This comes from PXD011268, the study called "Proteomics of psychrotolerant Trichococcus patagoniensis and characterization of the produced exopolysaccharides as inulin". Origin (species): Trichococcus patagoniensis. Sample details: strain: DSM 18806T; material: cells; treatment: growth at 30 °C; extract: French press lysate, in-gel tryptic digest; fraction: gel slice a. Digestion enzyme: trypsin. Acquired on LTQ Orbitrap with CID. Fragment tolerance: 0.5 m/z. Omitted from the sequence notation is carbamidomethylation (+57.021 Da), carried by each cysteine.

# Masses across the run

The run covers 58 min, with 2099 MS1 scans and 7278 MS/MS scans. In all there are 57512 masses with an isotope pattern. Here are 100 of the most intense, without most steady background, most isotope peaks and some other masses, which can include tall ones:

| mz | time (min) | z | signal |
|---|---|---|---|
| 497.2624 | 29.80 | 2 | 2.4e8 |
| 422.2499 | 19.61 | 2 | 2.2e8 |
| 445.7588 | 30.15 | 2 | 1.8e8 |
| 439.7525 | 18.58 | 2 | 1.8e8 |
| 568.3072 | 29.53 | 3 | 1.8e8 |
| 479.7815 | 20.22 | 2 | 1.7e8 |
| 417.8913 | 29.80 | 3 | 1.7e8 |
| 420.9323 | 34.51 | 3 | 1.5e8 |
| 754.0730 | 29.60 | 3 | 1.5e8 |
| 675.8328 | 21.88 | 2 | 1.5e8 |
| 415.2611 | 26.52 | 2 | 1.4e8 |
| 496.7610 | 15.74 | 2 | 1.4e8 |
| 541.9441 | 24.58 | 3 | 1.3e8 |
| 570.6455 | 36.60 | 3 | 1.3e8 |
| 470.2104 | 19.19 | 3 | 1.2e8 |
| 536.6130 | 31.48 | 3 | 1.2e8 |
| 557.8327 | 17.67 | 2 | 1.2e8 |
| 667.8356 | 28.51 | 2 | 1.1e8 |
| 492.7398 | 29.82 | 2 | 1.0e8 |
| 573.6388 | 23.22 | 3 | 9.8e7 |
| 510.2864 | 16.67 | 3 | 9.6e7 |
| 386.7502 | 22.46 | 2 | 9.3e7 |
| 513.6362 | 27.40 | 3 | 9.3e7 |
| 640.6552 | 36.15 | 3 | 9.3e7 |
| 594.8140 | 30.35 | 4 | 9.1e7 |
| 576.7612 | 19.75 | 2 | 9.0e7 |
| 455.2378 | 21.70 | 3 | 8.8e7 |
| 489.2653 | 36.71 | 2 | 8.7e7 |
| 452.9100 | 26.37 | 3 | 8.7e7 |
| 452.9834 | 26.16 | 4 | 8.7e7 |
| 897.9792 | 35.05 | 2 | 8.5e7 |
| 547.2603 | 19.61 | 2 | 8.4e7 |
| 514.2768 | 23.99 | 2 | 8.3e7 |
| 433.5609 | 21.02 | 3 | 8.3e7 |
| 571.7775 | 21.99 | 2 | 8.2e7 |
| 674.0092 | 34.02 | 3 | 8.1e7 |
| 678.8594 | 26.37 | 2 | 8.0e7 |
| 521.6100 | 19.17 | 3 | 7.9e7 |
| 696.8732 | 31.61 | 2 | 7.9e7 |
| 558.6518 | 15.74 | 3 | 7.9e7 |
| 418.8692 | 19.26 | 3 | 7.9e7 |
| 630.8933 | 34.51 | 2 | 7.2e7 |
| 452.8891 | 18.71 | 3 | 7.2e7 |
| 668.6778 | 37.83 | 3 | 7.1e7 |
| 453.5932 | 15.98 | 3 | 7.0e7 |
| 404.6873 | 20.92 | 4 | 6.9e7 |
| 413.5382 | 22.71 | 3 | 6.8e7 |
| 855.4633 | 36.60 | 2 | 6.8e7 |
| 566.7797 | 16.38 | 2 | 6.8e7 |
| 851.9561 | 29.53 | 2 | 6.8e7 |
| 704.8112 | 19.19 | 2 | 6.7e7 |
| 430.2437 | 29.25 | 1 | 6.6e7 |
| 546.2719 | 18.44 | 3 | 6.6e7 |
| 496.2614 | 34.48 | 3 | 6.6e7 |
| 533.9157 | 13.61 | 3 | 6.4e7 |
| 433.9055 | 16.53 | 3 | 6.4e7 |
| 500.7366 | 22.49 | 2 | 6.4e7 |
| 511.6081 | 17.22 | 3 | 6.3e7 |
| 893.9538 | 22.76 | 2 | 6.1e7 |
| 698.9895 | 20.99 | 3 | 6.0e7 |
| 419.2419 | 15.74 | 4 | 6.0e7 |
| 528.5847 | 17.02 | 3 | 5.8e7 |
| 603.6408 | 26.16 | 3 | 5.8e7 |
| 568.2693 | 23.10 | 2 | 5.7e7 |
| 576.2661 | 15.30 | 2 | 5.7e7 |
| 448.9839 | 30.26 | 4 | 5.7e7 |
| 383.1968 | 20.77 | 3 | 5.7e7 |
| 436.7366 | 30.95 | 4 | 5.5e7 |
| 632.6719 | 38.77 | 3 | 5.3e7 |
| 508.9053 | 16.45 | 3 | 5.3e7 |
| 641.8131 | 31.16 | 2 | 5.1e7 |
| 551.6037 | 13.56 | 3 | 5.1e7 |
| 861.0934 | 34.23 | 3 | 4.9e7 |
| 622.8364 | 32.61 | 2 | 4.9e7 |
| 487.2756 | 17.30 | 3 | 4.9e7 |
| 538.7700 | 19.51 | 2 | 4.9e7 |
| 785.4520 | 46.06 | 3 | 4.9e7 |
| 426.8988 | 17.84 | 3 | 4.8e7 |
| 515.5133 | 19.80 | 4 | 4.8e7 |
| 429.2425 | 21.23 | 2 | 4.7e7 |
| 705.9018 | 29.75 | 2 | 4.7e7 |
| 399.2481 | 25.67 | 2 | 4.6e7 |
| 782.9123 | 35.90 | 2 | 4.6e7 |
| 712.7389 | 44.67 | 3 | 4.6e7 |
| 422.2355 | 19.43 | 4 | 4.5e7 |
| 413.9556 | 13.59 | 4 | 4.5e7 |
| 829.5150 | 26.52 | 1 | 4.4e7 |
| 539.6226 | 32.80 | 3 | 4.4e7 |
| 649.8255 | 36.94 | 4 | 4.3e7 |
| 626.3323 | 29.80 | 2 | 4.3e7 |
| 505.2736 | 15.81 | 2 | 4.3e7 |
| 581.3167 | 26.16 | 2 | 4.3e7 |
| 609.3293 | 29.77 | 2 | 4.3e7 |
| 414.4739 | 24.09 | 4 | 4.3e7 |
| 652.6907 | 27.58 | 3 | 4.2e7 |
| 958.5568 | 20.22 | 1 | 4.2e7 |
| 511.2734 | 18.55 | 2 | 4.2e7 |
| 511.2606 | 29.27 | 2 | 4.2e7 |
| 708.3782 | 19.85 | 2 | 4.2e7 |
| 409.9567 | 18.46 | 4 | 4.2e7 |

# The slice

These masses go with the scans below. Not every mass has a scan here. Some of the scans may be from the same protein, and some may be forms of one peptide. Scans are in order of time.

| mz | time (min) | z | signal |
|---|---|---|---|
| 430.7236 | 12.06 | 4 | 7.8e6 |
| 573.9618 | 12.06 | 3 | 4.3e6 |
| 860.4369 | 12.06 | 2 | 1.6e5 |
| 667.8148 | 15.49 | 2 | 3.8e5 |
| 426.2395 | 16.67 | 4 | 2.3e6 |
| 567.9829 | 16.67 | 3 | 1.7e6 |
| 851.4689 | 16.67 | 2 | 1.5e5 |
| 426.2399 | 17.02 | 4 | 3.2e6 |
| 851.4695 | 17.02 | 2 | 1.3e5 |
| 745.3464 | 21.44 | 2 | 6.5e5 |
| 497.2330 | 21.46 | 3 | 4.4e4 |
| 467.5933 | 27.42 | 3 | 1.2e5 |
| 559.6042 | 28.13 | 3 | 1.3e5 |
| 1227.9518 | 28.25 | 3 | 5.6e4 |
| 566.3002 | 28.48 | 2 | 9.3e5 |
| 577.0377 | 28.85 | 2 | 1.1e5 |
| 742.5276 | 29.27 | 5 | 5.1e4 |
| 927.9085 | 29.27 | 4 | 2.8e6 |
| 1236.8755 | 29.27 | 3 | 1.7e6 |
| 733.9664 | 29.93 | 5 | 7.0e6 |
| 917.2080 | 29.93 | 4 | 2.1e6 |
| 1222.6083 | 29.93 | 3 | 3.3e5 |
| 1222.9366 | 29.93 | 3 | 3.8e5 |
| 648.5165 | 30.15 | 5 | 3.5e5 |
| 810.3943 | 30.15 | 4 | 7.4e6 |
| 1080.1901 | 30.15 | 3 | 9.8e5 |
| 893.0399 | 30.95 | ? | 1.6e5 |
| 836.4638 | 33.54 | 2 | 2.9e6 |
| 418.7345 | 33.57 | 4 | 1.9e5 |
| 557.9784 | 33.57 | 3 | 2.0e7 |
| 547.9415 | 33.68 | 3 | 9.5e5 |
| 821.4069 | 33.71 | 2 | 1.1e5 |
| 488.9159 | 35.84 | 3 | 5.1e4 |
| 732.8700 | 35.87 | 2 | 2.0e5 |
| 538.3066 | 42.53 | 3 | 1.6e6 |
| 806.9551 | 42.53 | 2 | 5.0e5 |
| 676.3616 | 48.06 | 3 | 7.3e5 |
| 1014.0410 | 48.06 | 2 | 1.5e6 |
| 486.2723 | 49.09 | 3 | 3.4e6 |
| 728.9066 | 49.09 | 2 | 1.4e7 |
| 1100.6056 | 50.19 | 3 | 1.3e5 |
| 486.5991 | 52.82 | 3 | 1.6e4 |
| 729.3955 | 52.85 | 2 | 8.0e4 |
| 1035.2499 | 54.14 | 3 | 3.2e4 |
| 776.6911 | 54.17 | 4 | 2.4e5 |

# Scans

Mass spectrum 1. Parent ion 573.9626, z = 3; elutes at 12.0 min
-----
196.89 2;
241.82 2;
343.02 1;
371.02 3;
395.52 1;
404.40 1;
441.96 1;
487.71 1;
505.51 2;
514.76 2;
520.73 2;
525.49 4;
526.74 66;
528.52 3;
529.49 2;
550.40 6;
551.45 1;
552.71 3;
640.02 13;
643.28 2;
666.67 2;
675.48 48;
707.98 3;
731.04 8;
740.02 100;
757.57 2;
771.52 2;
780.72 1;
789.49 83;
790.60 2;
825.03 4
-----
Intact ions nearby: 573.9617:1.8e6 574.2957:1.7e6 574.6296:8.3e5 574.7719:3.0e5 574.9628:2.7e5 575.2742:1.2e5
Identified fragments: 525.49 = y8(2+) | 640.02 = y10(2+) +ND | 675.48 = y11(2+) +A | 740.02 = y12(2+) +E | 789.49 = y13(2+) +V | 526.74 = y13(3+) | 825.03 = y14(2+) +A | 550.40 = y14(3+) | 371.02 = b4 | 731.04 = y12-H2O(2+)
Sequence: AAVEANDLEQM(+15.99)KTKR
Confidence: 0.99
From: Chaperone protein DnaK (dnaK, A0A2T5ILN3)

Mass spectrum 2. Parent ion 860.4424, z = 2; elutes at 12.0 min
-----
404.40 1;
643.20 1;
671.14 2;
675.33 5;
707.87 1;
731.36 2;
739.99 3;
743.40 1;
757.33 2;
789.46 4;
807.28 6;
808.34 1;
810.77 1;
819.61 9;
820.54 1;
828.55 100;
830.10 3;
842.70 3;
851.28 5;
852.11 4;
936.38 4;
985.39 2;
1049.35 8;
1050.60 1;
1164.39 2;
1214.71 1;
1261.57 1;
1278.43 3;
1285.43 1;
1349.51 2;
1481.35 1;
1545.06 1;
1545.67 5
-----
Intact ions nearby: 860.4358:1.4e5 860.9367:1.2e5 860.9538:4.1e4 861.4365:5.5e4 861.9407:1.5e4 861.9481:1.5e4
Identified fragments: 807.28 = y6 | 936.38 = y7 +E | 1049.35 = y8 +L | 1164.39 = y9 +D | 1278.43 = y10 +N | 675.33 = y11(2+) +A | 739.99 = y12(2+) +E | 671.14 = b7 | 1545.67 = b14 | 851.28 = precursor-H2O(2+) | 808.34 = y6 13C
Sequence: AAVEANDLEQM(+15.99)KTKR
Confidence: 0.99
From: Chaperone protein DnaK (dnaK, A0A2T5ILN3)

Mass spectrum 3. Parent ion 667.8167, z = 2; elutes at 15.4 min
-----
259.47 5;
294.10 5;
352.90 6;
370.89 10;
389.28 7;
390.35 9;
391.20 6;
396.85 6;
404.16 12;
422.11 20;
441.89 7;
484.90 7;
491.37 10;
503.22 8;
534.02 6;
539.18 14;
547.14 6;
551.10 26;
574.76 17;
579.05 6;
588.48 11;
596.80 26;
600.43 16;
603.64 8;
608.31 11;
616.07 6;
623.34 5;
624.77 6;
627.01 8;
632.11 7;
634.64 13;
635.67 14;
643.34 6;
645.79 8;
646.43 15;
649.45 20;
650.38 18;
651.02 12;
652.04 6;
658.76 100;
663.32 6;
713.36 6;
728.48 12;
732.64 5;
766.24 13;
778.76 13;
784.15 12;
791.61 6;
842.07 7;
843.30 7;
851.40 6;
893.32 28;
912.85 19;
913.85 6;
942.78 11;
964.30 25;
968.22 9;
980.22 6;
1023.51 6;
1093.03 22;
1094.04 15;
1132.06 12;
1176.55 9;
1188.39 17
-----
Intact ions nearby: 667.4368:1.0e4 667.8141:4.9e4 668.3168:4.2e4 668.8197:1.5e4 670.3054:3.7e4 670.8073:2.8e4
Relative to scan 1, this peptide measures about 385.25 Da lighter. Shifted by that mass, divided by the ion's charge: that scan's y12(2+) to 547.14 (y9(2+) here), y13(2+) to 596.80 (y10(2+) here), y14(2+) to 632.11 (y11(2+) here).
Identified fragments: 294.10 = y2 +M(+15.99)K | 422.11 = y3 +Q | 551.10 = y4 +E | 390.35 = y6(2+) +DL | 893.32 = y7 +N | 964.30 = y8 +A | 547.14 = y9(2+) +E | 596.80 = y10(2+) +V | 632.11 = y11(2+) +A | 784.15 = b8 | 1188.39 = b11 +EQM(+15.99) | 404.16 = y3-H2O | 534.02 = y4-NH3 | 539.18 = b6-NH3 | 766.24 = b8-H2O | 658.76 = precursor-H2O(2+)
Sequence: AAVEANDLEQM(+15.99)K
Confidence: 0.99
From: Chaperone protein DnaK (dnaK, A0A2T5ILN3)

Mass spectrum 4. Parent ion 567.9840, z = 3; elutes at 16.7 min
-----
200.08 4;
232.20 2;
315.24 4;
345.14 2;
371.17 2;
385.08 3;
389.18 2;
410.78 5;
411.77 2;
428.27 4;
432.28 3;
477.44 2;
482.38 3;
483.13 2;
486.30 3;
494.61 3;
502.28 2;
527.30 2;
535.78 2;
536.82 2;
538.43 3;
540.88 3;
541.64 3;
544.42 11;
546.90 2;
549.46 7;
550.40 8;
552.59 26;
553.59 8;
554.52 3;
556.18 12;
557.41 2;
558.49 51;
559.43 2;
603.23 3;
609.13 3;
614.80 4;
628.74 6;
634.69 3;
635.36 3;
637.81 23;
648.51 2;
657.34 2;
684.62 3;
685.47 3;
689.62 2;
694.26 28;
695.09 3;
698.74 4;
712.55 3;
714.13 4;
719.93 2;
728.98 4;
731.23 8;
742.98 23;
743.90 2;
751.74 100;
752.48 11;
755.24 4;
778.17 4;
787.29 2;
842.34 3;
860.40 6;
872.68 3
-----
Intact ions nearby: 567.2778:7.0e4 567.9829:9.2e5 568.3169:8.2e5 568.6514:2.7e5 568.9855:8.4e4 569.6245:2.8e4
Identified fragments: 603.23 = y5 | 731.23 = y6 +Q | 860.40 = y7 +E | 558.49 = y9(2+) +QK | 637.81 = y11(2+) +GT | 694.26 = y12(2+) +L | 751.74 = y13(2+) +D | 544.42 = y14(3+) +K | 200.08 = b2 +AK | 315.24 = b3 +D | 428.27 = b4 +L | 550.40 = b10(2+) | 371.17 = y3-H2O | 742.98 = y13-H2O(2+)
Sequence: AKDLGTQKEQTIT(+27.99)IK
Confidence: 0.85
Alternative assignments: none of these (0.15)
From: Chaperone protein DnaK (dnaK, A0A2T5ILN3)

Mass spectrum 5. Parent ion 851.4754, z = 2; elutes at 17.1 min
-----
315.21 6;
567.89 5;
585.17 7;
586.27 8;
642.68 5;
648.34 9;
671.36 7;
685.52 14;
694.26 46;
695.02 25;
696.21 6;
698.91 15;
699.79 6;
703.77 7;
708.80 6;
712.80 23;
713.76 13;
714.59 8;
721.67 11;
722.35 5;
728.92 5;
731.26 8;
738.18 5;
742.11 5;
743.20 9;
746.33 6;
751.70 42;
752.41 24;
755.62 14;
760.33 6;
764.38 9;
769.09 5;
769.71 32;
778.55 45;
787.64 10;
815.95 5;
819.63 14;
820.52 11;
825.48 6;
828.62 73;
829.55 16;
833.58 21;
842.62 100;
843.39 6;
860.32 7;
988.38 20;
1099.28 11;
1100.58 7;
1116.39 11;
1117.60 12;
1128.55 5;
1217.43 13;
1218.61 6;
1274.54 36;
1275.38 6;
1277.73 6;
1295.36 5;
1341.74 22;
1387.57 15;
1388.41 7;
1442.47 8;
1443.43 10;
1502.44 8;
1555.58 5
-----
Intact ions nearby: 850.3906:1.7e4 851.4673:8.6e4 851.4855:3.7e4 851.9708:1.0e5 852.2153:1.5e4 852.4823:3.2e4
Same neutral mass as scan 4, in a different charge state and at about the same time. A modification may sit on another residue here, which would move the fragments between the two sites. Shared peaks include scan 4's b3, y6, y7, y12(2+) and y13(2+).
Identified fragments: 731.26 = y6 | 860.32 = y7 +E | 988.38 = y8 +K | 1116.39 = y9 +Q | 1217.43 = y10 +T | 1274.54 = y11 +G | 1387.57 = y12 +L | 694.26 = y12(2+) | 1502.44 = y13 +D | 751.70 = y13(2+) | 815.95 = y14(2+) +K | 315.21 = b3 +AKD | 1099.28 = b10 | 1341.74 = b12 +T(+27.99)I | 1442.47 = b13 +T | 721.67 = b13(2+) | 1555.58 = b14 +I | 778.55 = b14(2+) | 585.17 = y5-H2O | 685.52 = y12-H2O(2+) | 842.62 = precursor-H2O(2+) | 1218.61 = y10 13C | 1275.38 = y11 13C | 1388.41 = y12 13C
Sequence: AKDLGTQKEQT(+27.99)ITIK
Confidence: 0.85
Alternative assignments: none of these (0.15)
From: Chaperone protein DnaK (dnaK, A0A2T5ILN3)

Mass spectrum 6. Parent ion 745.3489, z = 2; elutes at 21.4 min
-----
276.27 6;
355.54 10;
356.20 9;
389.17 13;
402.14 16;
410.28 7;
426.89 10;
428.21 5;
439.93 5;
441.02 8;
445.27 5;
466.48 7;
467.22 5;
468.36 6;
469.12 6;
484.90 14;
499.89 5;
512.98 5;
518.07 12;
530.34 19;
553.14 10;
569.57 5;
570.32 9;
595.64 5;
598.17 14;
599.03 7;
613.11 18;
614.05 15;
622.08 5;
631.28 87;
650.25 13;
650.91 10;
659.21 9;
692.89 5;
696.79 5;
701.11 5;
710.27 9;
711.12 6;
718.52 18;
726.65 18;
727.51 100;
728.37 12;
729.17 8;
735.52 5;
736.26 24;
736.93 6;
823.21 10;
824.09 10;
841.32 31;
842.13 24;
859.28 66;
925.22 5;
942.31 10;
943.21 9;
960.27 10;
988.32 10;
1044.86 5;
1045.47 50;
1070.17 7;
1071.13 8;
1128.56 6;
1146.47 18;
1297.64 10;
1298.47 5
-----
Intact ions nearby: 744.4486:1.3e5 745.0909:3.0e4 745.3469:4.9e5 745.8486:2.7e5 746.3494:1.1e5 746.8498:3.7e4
Identified fragments: 402.14 = y3 +NLR | 530.34 = y4 +Q | 631.28 = y5 +T | 988.32 = y8 +EDI | 1045.47 = y9 +G | 1146.47 = y10 +T | 659.21 = y12(2+) +GN | 445.27 = b5 | 960.27 = b10 | 1128.56 = y10-H2O | 650.25 = y12-H2O(2+) | 428.21 = b5-NH3 | 613.11 = b7-H2O | 841.32 = b9-H2O | 942.31 = b10-H2O | 859.28 = b9 or y7 | 736.26 = precursor-H2O(2+)
Sequence: GDGNTGEDITQNLR
Confidence: 0.99
From: DNA ligase (ligA, A0A2T5IMC0)

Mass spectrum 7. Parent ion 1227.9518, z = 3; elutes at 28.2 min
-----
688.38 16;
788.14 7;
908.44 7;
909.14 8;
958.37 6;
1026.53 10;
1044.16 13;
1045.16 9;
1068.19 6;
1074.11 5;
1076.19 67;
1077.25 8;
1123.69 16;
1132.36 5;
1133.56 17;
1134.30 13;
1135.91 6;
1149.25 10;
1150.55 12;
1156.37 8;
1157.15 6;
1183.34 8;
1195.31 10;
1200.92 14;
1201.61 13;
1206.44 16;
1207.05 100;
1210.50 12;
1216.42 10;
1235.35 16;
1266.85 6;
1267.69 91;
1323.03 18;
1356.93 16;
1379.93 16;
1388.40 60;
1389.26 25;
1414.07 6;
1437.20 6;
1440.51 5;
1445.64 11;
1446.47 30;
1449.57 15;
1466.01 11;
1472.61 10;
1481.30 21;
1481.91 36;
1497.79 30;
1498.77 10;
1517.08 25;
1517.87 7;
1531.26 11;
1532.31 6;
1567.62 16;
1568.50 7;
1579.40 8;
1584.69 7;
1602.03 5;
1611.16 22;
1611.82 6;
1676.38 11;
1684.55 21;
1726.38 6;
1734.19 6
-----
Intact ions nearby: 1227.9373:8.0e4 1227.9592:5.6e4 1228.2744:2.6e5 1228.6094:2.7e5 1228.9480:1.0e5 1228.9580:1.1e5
Identified fragments: 688.38 = y6 | 788.14 = y14(2+) | 908.44 = y16(2+) +LQ | 1026.53 = y18(2+) +HV | 1076.19 = y19(2+) +V | 1133.56 = y20(2+) +D | 1183.34 = y21(2+) +V | 1388.40 = y25(2+) | 1445.64 = y26(2+) +D | 1481.30 = y27(2+) +A | 1517.08 = y28(2+) +A | 1567.62 = y29(2+) +T | 1611.16 = y30(2+) +S | 1684.55 = y31(2+) +F | 1734.19 = y32(2+) +V | 1156.37 = y32(3+) | 1440.51 = b27(2+) | 1497.79 = b28(2+) +D | 1602.03 = y30-H2O(2+) | 1132.36 = b11-NH3
Sequence: SQVFSTAADNQPAVDVHVLQGERPM(+15.99)ANDNKTLGR
Confidence: 0.99
From: Chaperone protein DnaK (dnaK, A0A2T5ILN3)

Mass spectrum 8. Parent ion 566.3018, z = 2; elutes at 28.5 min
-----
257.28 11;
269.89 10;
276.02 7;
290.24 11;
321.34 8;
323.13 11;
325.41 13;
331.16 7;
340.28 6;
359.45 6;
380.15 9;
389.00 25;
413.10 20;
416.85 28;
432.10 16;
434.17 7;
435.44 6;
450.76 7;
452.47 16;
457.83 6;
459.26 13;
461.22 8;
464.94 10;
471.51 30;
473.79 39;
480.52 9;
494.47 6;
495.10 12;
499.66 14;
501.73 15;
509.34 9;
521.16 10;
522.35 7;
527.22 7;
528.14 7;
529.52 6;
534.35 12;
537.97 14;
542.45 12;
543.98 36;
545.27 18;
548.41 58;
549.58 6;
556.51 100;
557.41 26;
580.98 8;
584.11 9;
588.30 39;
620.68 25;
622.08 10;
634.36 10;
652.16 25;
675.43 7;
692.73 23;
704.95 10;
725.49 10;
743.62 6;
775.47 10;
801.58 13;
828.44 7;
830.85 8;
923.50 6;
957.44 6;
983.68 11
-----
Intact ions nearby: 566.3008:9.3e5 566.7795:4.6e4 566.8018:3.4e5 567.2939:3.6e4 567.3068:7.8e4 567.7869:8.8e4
Identified fragments: 331.16 = y3 +GVR | 588.30 = y6 +SGL | 473.79 = y9(2+) +MNI | 509.34 = y10(2+) +A | 801.58 = b8 | 957.44 = b10 +GV | 257.28 = y2-NH3 | 413.10 = b4-H2O | 527.22 = b5-NH3
Sequence: NAMNISGLGVR
Confidence: 0.99
From: DNA ligase (ligA, A0A2T5IMC0)

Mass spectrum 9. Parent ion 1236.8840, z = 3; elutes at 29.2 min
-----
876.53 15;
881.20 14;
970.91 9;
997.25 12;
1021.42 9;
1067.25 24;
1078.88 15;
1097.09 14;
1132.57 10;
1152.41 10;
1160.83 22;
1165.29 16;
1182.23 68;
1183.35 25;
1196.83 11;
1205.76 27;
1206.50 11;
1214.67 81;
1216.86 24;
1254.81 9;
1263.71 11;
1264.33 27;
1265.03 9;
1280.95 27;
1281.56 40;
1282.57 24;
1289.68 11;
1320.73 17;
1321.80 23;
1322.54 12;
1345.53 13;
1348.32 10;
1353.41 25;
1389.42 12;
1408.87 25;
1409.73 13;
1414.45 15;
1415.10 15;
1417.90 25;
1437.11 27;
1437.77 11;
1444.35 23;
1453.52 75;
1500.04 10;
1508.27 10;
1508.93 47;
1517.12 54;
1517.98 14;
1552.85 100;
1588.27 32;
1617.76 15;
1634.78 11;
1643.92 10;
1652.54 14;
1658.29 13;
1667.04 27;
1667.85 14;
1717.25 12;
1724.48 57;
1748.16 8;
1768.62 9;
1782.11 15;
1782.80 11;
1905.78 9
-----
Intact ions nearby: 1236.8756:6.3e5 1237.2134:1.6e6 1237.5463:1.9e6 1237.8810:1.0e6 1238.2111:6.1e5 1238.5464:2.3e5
Identified fragments: 881.20 = y7 | 1182.23 = y10 +DAD | 1281.56 = y11 +V | 1437.77 = y13 +GV | 1097.09 = y20(2+) | 1132.57 = y21(2+) +A | 1289.68 = y24(2+) +QEG | 1417.90 = y26(2+) +QQ | 1453.52 = y27(2+) +A | 1517.12 = y28(2+) +Q | 1588.27 = y30(2+) +AA | 1652.54 = y31(2+) +Q | 1021.42 = b19(2+) | 1078.88 = b20(2+) +D | 1165.29 = b22(2+) +DG | 1214.67 = b23(2+) +V | 1264.33 = b24(2+) +V | 1321.80 = b25(2+) +D | 1415.10 = b27(2+) +AD | 1667.04 = b31(2+) | 1724.48 = b32(2+) +D | 1782.11 = b33(2+) +D | 1205.76 = b23-H2O(2+) | 1348.32 = b26-H2O(2+) | 970.91 = y18(2+) or b18(2+) | 1768.62 = y16 or b16 | 1183.35 = y10 13C | 1282.57 = y11 13C
Sequence: LYEQAAQAQQQEGAHDTATDDGVVDADFEEVDDK
Confidence: 0.99
From: Chaperone protein DnaK (dnaK, A0A2T5ILN3)

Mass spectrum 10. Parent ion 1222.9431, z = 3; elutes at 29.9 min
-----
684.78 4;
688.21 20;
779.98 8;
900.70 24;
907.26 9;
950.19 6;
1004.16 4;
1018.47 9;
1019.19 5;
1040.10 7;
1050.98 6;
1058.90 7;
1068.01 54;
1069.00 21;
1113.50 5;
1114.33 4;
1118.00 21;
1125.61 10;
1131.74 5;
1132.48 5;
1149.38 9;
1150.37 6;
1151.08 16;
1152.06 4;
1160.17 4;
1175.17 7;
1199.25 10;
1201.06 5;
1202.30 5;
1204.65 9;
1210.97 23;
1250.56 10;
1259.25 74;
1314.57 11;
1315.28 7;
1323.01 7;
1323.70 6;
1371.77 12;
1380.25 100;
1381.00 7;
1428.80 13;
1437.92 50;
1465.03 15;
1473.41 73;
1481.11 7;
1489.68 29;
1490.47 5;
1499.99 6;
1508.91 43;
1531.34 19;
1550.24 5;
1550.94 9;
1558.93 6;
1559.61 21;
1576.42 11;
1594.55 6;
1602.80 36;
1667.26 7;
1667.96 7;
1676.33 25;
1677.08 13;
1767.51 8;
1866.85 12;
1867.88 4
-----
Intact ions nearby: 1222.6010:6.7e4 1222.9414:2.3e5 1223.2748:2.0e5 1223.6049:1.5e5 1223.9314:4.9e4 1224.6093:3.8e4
Identified fragments: 688.21 = y6 | 779.98 = y14(2+) | 900.70 = y16(2+) +LQ | 950.19 = y17(2+) +V | 1018.47 = y18(2+) +H | 1068.01 = y19(2+) +V | 1125.61 = y20(2+) +D | 1175.17 = y21(2+) +V | 1210.97 = y22(2+) +A | 1259.25 = y23(2+) +P | 1323.01 = y24(2+) +Q | 1380.25 = y25(2+) +N | 1437.92 = y26(2+) +D | 1473.41 = y27(2+) +A | 1508.91 = y28(2+) +A | 1559.61 = y29(2+) +T | 1602.80 = y30(2+) +S | 1676.33 = y31(2+) +F | 1118.00 = y31(3+) | 1151.08 = y32(3+) +V | 907.26 = b9 | 1149.38 = b11 +NQ | 1531.34 = b15 | 1767.51 = b17 +VH | 1866.85 = b18 +V | 1489.68 = b28(2+) | 1058.90 = y19-H2O(2+) | 1428.80 = y26-H2O(2+) | 1550.24 = y29-H2O(2+) | 1667.26 = y31-H2O(2+) | 1132.48 = b11-NH3 | 1250.56 = y23-NH3(2+) or y23-H2O(2+) | 1314.57 = y24-NH3(2+) or y24-H2O(2+) | 1150.37 = b11 13C | 1867.88 = b18 13C
Sequence: SQVFSTAADNQPAVDVHVLQGERPMANDNKTLGR at M+1
Confidence: 0.98
From: Chaperone protein DnaK (dnaK, A0A2T5ILN3)

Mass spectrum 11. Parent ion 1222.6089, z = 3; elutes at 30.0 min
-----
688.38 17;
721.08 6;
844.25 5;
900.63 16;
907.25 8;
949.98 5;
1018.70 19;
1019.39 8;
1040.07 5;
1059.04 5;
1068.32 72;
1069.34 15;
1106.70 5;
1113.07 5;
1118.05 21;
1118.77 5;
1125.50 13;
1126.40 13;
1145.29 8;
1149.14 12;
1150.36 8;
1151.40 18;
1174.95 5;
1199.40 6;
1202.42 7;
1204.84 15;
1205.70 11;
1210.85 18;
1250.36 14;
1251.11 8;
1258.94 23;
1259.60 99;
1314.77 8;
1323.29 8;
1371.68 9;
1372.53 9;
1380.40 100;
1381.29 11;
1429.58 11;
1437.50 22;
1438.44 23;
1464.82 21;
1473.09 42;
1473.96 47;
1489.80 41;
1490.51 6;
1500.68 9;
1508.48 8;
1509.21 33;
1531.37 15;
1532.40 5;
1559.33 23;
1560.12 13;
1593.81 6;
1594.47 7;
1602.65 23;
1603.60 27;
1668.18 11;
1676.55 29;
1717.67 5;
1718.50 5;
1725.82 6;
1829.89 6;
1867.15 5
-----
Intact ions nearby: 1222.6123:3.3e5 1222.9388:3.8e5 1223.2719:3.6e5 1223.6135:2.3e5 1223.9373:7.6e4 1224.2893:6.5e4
Compared with scan 7, this peptide measures about 16.03 Da lighter. Recurring here: that scan's y6. Shifted by that mass, divided by the ion's charge: scan 7's b28(2+) to 1489.80, y18(2+) to 1018.70, y19(2+) to 1068.32, y20(2+) to 1125.50, y21(2+) to 1174.95.
Identified fragments: 688.38 = y6 | 1372.53 = y12 | 949.98 = y17(2+) | 1018.70 = y18(2+) +H | 1068.32 = y19(2+) +V | 1125.50 = y20(2+) +D | 1174.95 = y21(2+) +V | 1210.85 = y22(2+) +A | 1259.60 = y23(2+) +P | 1323.29 = y24(2+) +Q | 1380.40 = y25(2+) +N | 1473.09 = y27(2+) +AD | 1509.21 = y28(2+) +A | 1559.33 = y29(2+) +T | 1040.07 = y29(3+) | 1676.55 = y31(2+) +FS | 1118.05 = y31(3+) | 1725.82 = y32(2+) +V | 907.25 = b9 | 1489.80 = b28(2+) | 1059.04 = y19-H2O(2+) | 1250.36 = y23-H2O(2+) | 1593.81 = y30-H2O(2+)
Sequence: SQVFSTAADNQPAVDVHVLQGERPMANDNKTLGR
Confidence: 0.99
From: Chaperone protein DnaK (dnaK, A0A2T5ILN3)

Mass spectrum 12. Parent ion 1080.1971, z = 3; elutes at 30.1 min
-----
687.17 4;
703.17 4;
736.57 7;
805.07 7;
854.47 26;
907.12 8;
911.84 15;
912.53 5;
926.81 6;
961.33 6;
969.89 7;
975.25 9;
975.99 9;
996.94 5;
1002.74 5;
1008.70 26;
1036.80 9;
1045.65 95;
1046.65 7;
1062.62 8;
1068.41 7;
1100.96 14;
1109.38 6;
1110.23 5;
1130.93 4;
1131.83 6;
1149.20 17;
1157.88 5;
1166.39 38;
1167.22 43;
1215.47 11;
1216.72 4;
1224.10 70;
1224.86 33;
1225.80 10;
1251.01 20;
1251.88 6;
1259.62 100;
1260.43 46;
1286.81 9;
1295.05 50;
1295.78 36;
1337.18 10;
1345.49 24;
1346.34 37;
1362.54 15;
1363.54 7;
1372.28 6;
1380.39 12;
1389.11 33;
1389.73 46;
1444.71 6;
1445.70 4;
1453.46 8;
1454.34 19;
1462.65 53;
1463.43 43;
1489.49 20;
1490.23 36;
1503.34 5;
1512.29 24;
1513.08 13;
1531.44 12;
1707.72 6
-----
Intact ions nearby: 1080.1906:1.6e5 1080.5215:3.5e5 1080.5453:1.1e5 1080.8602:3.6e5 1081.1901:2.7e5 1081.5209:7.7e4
Against scan 11, this peptide measures about 427.24 Da lighter. Shared peaks include scan 11's b28(2+). Moved by the same mass, divided by the ion's charge: that scan's y17(2+) to 736.57 (y13(2+) here), y18(2+) to 805.07 (y14(2+) here), y19(2+) to 854.47 (y15(2+) here), y20(2+) to 911.84 (y16(2+) here), y21(2+) to 961.33 (y17(2+) here).
Identified fragments: 1259.62 = y11 | 736.57 = y13(2+) +VL | 805.07 = y14(2+) +H | 1707.72 = y15 +V | 854.47 = y15(2+) | 911.84 = y16(2+) +D | 961.33 = y17(2+) +V | 996.94 = y18(2+) +A | 1045.65 = y19(2+) +P | 1166.39 = y21(2+) +NQ | 1224.10 = y22(2+) +D | 1295.05 = y24(2+) +AA | 1345.49 = y25(2+) +T | 1389.11 = y26(2+) +S | 1462.65 = y27(2+) +F | 1512.29 = y28(2+) +V | 1008.70 = y28(3+) | 1489.49 = b28(2+) | 1036.80 = y19-H2O(2+) | 1380.39 = y26-H2O(2+) | 1503.34 = y28-H2O(2+) | 1260.43 = y11 13C
Sequence: SQVFSTAADNQPAVDVHVLQGERPMANDNK
Confidence: 0.99
From: Chaperone protein DnaK (dnaK, A0A2T5ILN3)

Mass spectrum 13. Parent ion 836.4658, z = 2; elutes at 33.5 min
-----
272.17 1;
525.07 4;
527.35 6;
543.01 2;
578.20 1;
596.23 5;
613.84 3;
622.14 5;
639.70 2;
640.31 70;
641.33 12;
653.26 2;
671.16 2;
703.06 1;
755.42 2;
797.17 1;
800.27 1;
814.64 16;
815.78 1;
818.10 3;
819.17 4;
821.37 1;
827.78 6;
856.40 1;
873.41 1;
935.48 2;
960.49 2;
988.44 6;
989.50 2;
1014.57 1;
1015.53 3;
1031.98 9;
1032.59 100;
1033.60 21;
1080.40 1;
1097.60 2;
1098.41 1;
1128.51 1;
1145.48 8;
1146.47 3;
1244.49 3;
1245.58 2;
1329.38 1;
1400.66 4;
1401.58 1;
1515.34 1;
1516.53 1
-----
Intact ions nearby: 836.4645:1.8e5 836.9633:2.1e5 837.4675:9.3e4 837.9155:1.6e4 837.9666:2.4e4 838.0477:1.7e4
Identified fragments: 527.35 = y5 | 640.31 = y6 +I | 1244.49 = y11 | 1032.59 = b9 | 1145.48 = b10 +I | 613.84 = y11-H2O(2+) | 1015.53 = b9-NH3 | 641.33 = y6 13C | 1033.60 = b9 13C | 1146.47 = b10 13C | 1245.58 = y11 13C
Sequence: TLGRFQLTDIPSAPR
Confidence: 0.99
From: Chaperone protein DnaK (dnaK, A0A2T5ILN3)

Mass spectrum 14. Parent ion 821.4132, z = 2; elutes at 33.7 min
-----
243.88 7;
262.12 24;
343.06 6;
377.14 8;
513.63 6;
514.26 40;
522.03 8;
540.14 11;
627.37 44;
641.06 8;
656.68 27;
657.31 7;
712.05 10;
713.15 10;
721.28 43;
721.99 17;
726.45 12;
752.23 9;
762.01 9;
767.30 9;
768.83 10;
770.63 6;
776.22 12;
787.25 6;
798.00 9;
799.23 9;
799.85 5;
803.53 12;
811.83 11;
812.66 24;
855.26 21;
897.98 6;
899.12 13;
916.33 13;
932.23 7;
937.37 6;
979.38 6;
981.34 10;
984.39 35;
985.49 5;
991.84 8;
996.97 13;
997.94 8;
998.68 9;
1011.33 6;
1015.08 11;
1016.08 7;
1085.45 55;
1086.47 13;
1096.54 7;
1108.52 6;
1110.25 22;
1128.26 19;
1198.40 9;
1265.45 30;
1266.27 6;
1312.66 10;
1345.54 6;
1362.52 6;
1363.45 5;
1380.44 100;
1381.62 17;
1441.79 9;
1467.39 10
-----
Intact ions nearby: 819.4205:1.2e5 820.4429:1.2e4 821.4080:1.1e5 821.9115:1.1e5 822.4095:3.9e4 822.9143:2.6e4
Identified fragments: 262.12 = y2 +SR | 377.14 = y3 +D | 514.26 = y4 +H | 627.37 = y5 +L | 726.45 = y6 +V | 855.26 = y7 +E | 984.39 = y8 +E | 1085.45 = y9 +T | 1198.40 = y10 +L | 1312.66 = y11 +N | 656.68 = y11(2+) | 1441.79 = y12 +E | 721.28 = y12(2+) | 787.25 = b7 | 916.33 = b8 +E | 1128.26 = b10 +VL | 1265.45 = b11 +H | 1380.44 = b12 +D | 1467.39 = b13 +S | 762.01 = y13-H2O(2+) | 540.14 = b5-NH3 | 641.06 = b6-NH3 | 1362.52 = b12-H2O | 812.66 = precursor-H2O(2+) | 985.49 = y8 13C | 1086.47 = y9 13C | 1266.27 = b11 13C | 1381.62 = b12 13C
Sequence: TVENLTEEVLHDSR
Confidence: 0.99
From: site-specific DNA-methyltransferase (adenine-specific) (C8U37_11131, A0A2T5IJE4)

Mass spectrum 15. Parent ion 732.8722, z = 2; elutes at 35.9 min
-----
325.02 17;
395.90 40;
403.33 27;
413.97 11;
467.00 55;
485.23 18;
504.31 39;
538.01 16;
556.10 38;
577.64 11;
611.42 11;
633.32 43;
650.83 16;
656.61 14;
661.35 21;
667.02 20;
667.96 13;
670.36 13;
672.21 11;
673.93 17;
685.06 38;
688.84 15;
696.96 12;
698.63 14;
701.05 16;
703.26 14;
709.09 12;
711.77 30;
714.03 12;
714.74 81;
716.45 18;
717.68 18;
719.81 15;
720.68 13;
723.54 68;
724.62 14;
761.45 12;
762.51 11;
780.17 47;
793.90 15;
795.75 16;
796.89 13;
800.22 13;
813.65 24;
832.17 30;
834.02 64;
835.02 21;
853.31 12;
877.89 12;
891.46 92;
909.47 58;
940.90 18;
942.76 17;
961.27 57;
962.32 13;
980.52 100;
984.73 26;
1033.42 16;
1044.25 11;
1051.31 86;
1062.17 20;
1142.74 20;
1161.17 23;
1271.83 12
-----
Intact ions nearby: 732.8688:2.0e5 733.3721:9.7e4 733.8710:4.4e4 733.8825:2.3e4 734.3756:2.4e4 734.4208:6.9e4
Identified fragments: 504.31 = y4 | 633.32 = y5 +E | 780.17 = y6 +F | 909.47 = y7 +E | 980.52 = y8 +A | 1051.31 = y9 +A | 413.97 = b5 | 485.23 = b6 +A | 556.10 = b7 +A | 685.06 = b8 +E | 832.17 = b9 +F | 961.27 = b10 +E | 1062.17 = b11 +T | 395.90 = b5-H2O | 467.00 = b6-H2O | 538.01 = b7-H2O | 667.02 = b8-H2O | 1044.25 = b11-H2O | 723.54 = precursor-H2O(2+) | 962.32 = b10 13C
Sequence: AAASLAAEFETVER
Confidence: 0.99
From: DNA ligase (ligA, A0A2T5IMC0)

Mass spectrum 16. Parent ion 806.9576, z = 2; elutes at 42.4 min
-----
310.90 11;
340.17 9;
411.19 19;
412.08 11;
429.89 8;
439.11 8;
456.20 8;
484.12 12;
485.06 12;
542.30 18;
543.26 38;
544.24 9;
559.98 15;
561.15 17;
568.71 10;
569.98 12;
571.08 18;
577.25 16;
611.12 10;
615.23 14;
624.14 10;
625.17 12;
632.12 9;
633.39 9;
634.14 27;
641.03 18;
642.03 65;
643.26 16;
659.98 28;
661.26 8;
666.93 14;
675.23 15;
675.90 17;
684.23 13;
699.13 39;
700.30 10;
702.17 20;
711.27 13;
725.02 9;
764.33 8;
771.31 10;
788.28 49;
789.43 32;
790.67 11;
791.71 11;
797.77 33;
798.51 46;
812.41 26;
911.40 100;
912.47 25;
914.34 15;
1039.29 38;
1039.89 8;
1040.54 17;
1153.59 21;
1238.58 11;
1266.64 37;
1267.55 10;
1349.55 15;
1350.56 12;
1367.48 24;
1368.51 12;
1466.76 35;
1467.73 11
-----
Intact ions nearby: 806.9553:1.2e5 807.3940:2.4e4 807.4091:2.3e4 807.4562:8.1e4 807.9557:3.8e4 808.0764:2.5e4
Identified fragments: 702.17 = y6 | 914.34 = y8 +LV | 456.20 = b4 | 699.13 = b6 +NE | 812.41 = b7 +L | 911.40 = b8 +V | 1039.29 = b9 +Q | 1153.59 = b10 +N | 1266.64 = b11 +L | 1367.48 = b12 +T | 1466.76 = b13 +V | 439.11 = b4-NH3 | 1349.55 = b12-H2O | 542.30 = a5 | 684.23 = y6-H2O or b12(2+) | 797.77 = precursor-H2O(2+) | 700.30 = b6 13C | 912.47 = b8 13C | 1267.55 = b11 13C | 1350.56 = b12-H2O 13C | 1368.51 = b12 13C | 1467.73 = b13 13C
Sequence: RDALNELVQNLTVK
Confidence: 0.99
From: Chaperone protein DnaK (dnaK, A0A2T5ILN3)

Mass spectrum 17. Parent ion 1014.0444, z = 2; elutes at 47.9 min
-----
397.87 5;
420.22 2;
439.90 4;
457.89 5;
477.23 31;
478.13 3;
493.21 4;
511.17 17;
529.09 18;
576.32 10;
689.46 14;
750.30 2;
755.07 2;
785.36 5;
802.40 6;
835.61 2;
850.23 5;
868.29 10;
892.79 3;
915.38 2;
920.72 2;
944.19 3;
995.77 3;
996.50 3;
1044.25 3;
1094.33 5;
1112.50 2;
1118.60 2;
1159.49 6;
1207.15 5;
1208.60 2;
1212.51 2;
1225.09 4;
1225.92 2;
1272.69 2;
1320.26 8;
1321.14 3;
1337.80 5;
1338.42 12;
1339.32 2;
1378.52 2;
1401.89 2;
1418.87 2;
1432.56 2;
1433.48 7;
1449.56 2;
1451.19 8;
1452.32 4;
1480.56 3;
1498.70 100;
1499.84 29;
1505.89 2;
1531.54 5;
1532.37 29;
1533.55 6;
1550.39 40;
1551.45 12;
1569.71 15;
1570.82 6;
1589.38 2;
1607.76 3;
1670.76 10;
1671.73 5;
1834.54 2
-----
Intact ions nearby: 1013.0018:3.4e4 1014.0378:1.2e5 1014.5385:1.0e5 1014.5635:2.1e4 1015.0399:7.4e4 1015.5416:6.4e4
Identified fragments: 420.22 = y4 | 477.23 = y5 +G | 576.32 = y6 +V | 689.46 = y7 +L | 802.40 = y8 +I | 915.38 = y9 +I | 1159.49 = y11 +DE | 1272.69 = y12 +I | 1498.70 = y14 +PE | 1569.71 = y15 +A | 1670.76 = y16 +T | 529.09 = b6 | 868.29 = b9 +PEI | 1338.42 = b13 | 1607.76 = b16 +LVG | 511.17 = b6-H2O | 850.23 = b9-H2O | 1094.33 = b11-H2O | 1433.48 = b14-H2O | 478.13 = y5 13C | 1339.32 = b13 13C | 1499.84 = y14 13C | 1570.82 = y15 13C | 1671.73 = y16 13C
Sequence: DAGLTAPEIDEIILVGGSTR
Confidence: 0.99
From: Chaperone protein DnaK (dnaK, A0A2T5ILN3)

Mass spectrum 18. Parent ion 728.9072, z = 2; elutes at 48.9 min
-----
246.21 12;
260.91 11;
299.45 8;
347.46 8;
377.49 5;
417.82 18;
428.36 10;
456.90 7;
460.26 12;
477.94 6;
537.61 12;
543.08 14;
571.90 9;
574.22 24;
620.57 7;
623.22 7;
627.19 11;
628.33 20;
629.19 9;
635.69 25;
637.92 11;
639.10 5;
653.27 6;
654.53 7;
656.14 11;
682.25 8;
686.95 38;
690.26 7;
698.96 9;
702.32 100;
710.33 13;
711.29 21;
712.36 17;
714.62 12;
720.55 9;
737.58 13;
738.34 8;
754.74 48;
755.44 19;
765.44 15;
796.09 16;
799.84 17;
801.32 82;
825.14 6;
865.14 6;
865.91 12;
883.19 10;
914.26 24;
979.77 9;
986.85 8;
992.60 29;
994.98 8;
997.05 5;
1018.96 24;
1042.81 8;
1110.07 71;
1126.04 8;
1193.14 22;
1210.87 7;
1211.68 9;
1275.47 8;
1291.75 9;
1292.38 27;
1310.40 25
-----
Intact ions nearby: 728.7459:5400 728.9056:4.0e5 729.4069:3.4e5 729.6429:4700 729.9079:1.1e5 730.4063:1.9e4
Relative to scan 16, this peptide measures about 156.10 Da lighter. Recurring here: scan 16's y6 and y8. Shifted by that mass: scan 16's b6 to 543.08 (b5 here), b7 to 656.14 (b6 here), b8 to 755.44 (b7 here), b9 to 883.19 (b8 here), b12 to 1211.68 (b11 here).
Identified fragments: 246.21 = y2 +VK | 460.26 = y4 +LT | 574.22 = y5 +N | 702.32 = y6 +Q | 801.32 = y7 +V | 914.26 = y8 +L | 635.69 = y11(2+) +LNE | 543.08 = b5 | 656.14 = b6 +L | 755.44 = b7 +V | 883.19 = b8 +Q | 1211.68 = b11 +NLT | 1310.40 = b12 +V | 865.14 = b8-H2O
Sequence: DALNELVQNLTVK
Confidence: 0.99
From: Chaperone protein DnaK (dnaK, A0A2T5ILN3)

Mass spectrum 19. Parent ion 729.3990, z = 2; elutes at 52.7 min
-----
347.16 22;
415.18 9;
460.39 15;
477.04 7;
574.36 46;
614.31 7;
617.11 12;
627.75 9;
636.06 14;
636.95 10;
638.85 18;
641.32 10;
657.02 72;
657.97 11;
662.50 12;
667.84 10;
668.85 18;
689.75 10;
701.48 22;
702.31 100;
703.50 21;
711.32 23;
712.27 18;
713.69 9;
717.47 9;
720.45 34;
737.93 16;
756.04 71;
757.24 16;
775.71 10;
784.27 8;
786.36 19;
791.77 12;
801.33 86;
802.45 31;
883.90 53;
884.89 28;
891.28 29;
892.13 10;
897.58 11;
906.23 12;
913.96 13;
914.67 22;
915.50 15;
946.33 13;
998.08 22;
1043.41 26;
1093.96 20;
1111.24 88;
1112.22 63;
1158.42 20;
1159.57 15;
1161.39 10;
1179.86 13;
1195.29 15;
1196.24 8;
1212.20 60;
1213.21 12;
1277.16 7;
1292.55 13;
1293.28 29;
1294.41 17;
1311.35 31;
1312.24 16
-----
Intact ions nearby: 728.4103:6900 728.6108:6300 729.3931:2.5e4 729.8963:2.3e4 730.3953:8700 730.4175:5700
Compared with scan 18, the neutral mass is about 0.98 Da heavier. Recurring here: scan 18's y5, y6 and y7.
Identified fragments: 347.16 = y3 +TVK | 574.36 = y5 +NL | 702.31 = y6 +Q | 801.33 = y7 +V | 1043.41 = y9 +EL | 1158.42 = y10 +N(+0.98) | 415.18 = b4 | 657.02 = b6 +EL | 756.04 = b7 +V | 1111.24 = b10 +QNL | 1212.20 = b11 +T | 1311.35 = b12 +V | 784.27 = y7-NH3 | 720.45 = precursor-H2O(2+) | 657.97 = b6 13C | 703.50 = y6 13C | 757.24 = b7 13C | 802.45 = y7 13C | 1112.22 = b10 13C | 1159.57 = y10 13C | 1213.21 = b11 13C | 1312.24 = b12 13C
Sequence: DALN(+0.98)ELVQNLTVK
Confidence: 0.98
From: Chaperone protein DnaK (dnaK, A0A2T5ILN3)

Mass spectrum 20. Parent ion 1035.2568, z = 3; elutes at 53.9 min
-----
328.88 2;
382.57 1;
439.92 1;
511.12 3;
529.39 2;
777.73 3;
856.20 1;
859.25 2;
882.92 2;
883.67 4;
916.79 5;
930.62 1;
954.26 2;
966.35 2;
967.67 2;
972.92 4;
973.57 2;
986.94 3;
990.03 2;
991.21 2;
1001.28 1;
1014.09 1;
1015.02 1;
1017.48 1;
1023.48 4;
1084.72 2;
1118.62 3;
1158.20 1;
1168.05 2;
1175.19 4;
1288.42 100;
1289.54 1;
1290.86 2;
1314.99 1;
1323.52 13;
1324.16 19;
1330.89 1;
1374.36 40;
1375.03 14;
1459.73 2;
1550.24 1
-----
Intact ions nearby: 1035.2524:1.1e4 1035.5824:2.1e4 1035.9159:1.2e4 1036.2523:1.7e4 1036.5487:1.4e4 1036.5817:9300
Identified fragments: 777.73 = y15(2+) | 883.67 = y17(2+) +LV | 1118.62 = y21(2+) | 1175.19 = y22(2+) +I | 1288.42 = y24(2+) +PE | 859.25 = y24(3+) | 1324.16 = y25(2+) +A | 882.92 = y25(3+) | 1374.36 = y26(2+) +T | 916.79 = y26(3+) | 1459.73 = y28(2+) +GL | 511.12 = b6-H2O
Sequence: DAGLTAPEIDEIILVGGSTRIPAVIEAVRK
Confidence: 0.90
From: Chaperone protein DnaK (dnaK, A0A2T5ILN3)

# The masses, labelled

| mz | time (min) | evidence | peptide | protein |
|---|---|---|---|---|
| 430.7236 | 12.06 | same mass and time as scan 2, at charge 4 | AAVEANDLEQM(+15.99)KTKR | dnaK |
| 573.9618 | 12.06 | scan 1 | AAVEANDLEQM(+15.99)KTKR | dnaK |
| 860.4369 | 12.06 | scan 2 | AAVEANDLEQM(+15.99)KTKR | dnaK |
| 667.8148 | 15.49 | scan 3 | AAVEANDLEQM(+15.99)K | dnaK |
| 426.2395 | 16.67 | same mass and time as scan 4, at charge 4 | AKDLGTQKEQTIT(+27.99)IK | dnaK |
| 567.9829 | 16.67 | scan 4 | AKDLGTQKEQTIT(+27.99)IK | dnaK |
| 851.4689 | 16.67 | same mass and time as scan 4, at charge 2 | AKDLGTQKEQTIT(+27.99)IK | dnaK |
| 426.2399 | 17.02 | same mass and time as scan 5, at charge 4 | AKDLGTQKEQT(+27.99)ITIK | dnaK |
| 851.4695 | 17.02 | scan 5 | AKDLGTQKEQT(+27.99)ITIK | dnaK |
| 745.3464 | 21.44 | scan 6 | GDGNTGEDITQNLR | ligA |
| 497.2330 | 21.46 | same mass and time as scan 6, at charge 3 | GDGNTGEDITQNLR | ligA |
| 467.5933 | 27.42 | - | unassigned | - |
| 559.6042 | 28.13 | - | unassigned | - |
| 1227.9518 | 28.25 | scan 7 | SQVFSTAADNQPAVDVHVLQGERPM(+15.99)ANDNKTLGR | dnaK |
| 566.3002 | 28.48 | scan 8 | NAMNISGLGVR | ligA |
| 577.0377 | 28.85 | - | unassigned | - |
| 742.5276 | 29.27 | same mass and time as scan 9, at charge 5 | LYEQAAQAQQQEGAHDTATDDGVVDADFEEVDDK | dnaK |
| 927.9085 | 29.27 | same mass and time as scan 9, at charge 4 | LYEQAAQAQQQEGAHDTATDDGVVDADFEEVDDK | dnaK |
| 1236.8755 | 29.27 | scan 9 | LYEQAAQAQQQEGAHDTATDDGVVDADFEEVDDK | dnaK |
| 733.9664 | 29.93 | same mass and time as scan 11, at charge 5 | SQVFSTAADNQPAVDVHVLQGERPMANDNKTLGR | dnaK |
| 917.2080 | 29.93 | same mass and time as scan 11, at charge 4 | SQVFSTAADNQPAVDVHVLQGERPMANDNKTLGR | dnaK |
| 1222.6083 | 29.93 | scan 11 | SQVFSTAADNQPAVDVHVLQGERPMANDNKTLGR | dnaK |
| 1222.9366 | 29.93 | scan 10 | SQVFSTAADNQPAVDVHVLQGERPMANDNKTLGR at M+1 | dnaK |
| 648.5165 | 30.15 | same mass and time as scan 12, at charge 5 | SQVFSTAADNQPAVDVHVLQGERPMANDNK | dnaK |
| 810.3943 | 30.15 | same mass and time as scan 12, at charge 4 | SQVFSTAADNQPAVDVHVLQGERPMANDNK | dnaK |
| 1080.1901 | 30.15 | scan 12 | SQVFSTAADNQPAVDVHVLQGERPMANDNK | dnaK |
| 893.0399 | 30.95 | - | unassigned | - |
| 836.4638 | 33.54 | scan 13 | TLGRFQLTDIPSAPR | dnaK |
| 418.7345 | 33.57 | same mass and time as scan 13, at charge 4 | TLGRFQLTDIPSAPR | dnaK |
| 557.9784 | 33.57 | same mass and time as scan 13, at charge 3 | TLGRFQLTDIPSAPR | dnaK |
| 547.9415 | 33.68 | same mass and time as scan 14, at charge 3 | TVENLTEEVLHDSR | site-specific DNA-methyltransferase (adenine-specific) (A0A2T5IJE4) |
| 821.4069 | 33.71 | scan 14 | TVENLTEEVLHDSR | site-specific DNA-methyltransferase (adenine-specific) (A0A2T5IJE4) |
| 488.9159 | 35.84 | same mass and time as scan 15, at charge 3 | AAASLAAEFETVER | ligA |
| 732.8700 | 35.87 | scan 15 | AAASLAAEFETVER | ligA |
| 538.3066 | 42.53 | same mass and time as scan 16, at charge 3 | RDALNELVQNLTVK | dnaK |
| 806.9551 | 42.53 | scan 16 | RDALNELVQNLTVK | dnaK |
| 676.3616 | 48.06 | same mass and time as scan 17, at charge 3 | DAGLTAPEIDEIILVGGSTR | dnaK |
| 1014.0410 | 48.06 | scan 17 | DAGLTAPEIDEIILVGGSTR | dnaK |
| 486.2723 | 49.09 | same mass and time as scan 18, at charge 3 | DALNELVQNLTVK | dnaK |
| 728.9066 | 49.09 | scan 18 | DALNELVQNLTVK | dnaK |
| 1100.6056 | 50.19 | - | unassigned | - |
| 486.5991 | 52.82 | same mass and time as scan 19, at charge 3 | DALN(+0.98)ELVQNLTVK | dnaK |
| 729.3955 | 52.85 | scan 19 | DALN(+0.98)ELVQNLTVK | dnaK |
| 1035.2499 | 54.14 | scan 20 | DAGLTAPEIDEIILVGGSTRIPAVIEAVRK | dnaK |
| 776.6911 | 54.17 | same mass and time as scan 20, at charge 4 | DAGLTAPEIDEIILVGGSTRIPAVIEAVRK | dnaK |

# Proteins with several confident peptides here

- Scans 1, 2, 3, 4, 5, 7, 9, 10, 11, 12, 13, 16, 17, 18, 19 and 20: 11 peptides of Chaperone protein DnaK (dnaK, A0A2T5ILN3). These scans cover residues 297-326, 394-438, 459-473 and 545-606 of its 606 residues.
- Scans 6, 8 and 15: 3 peptides of DNA ligase (ligA, A0A2T5IMC0). These scans cover residues 140-153, 445-455 and 522-535 of its 676 residues.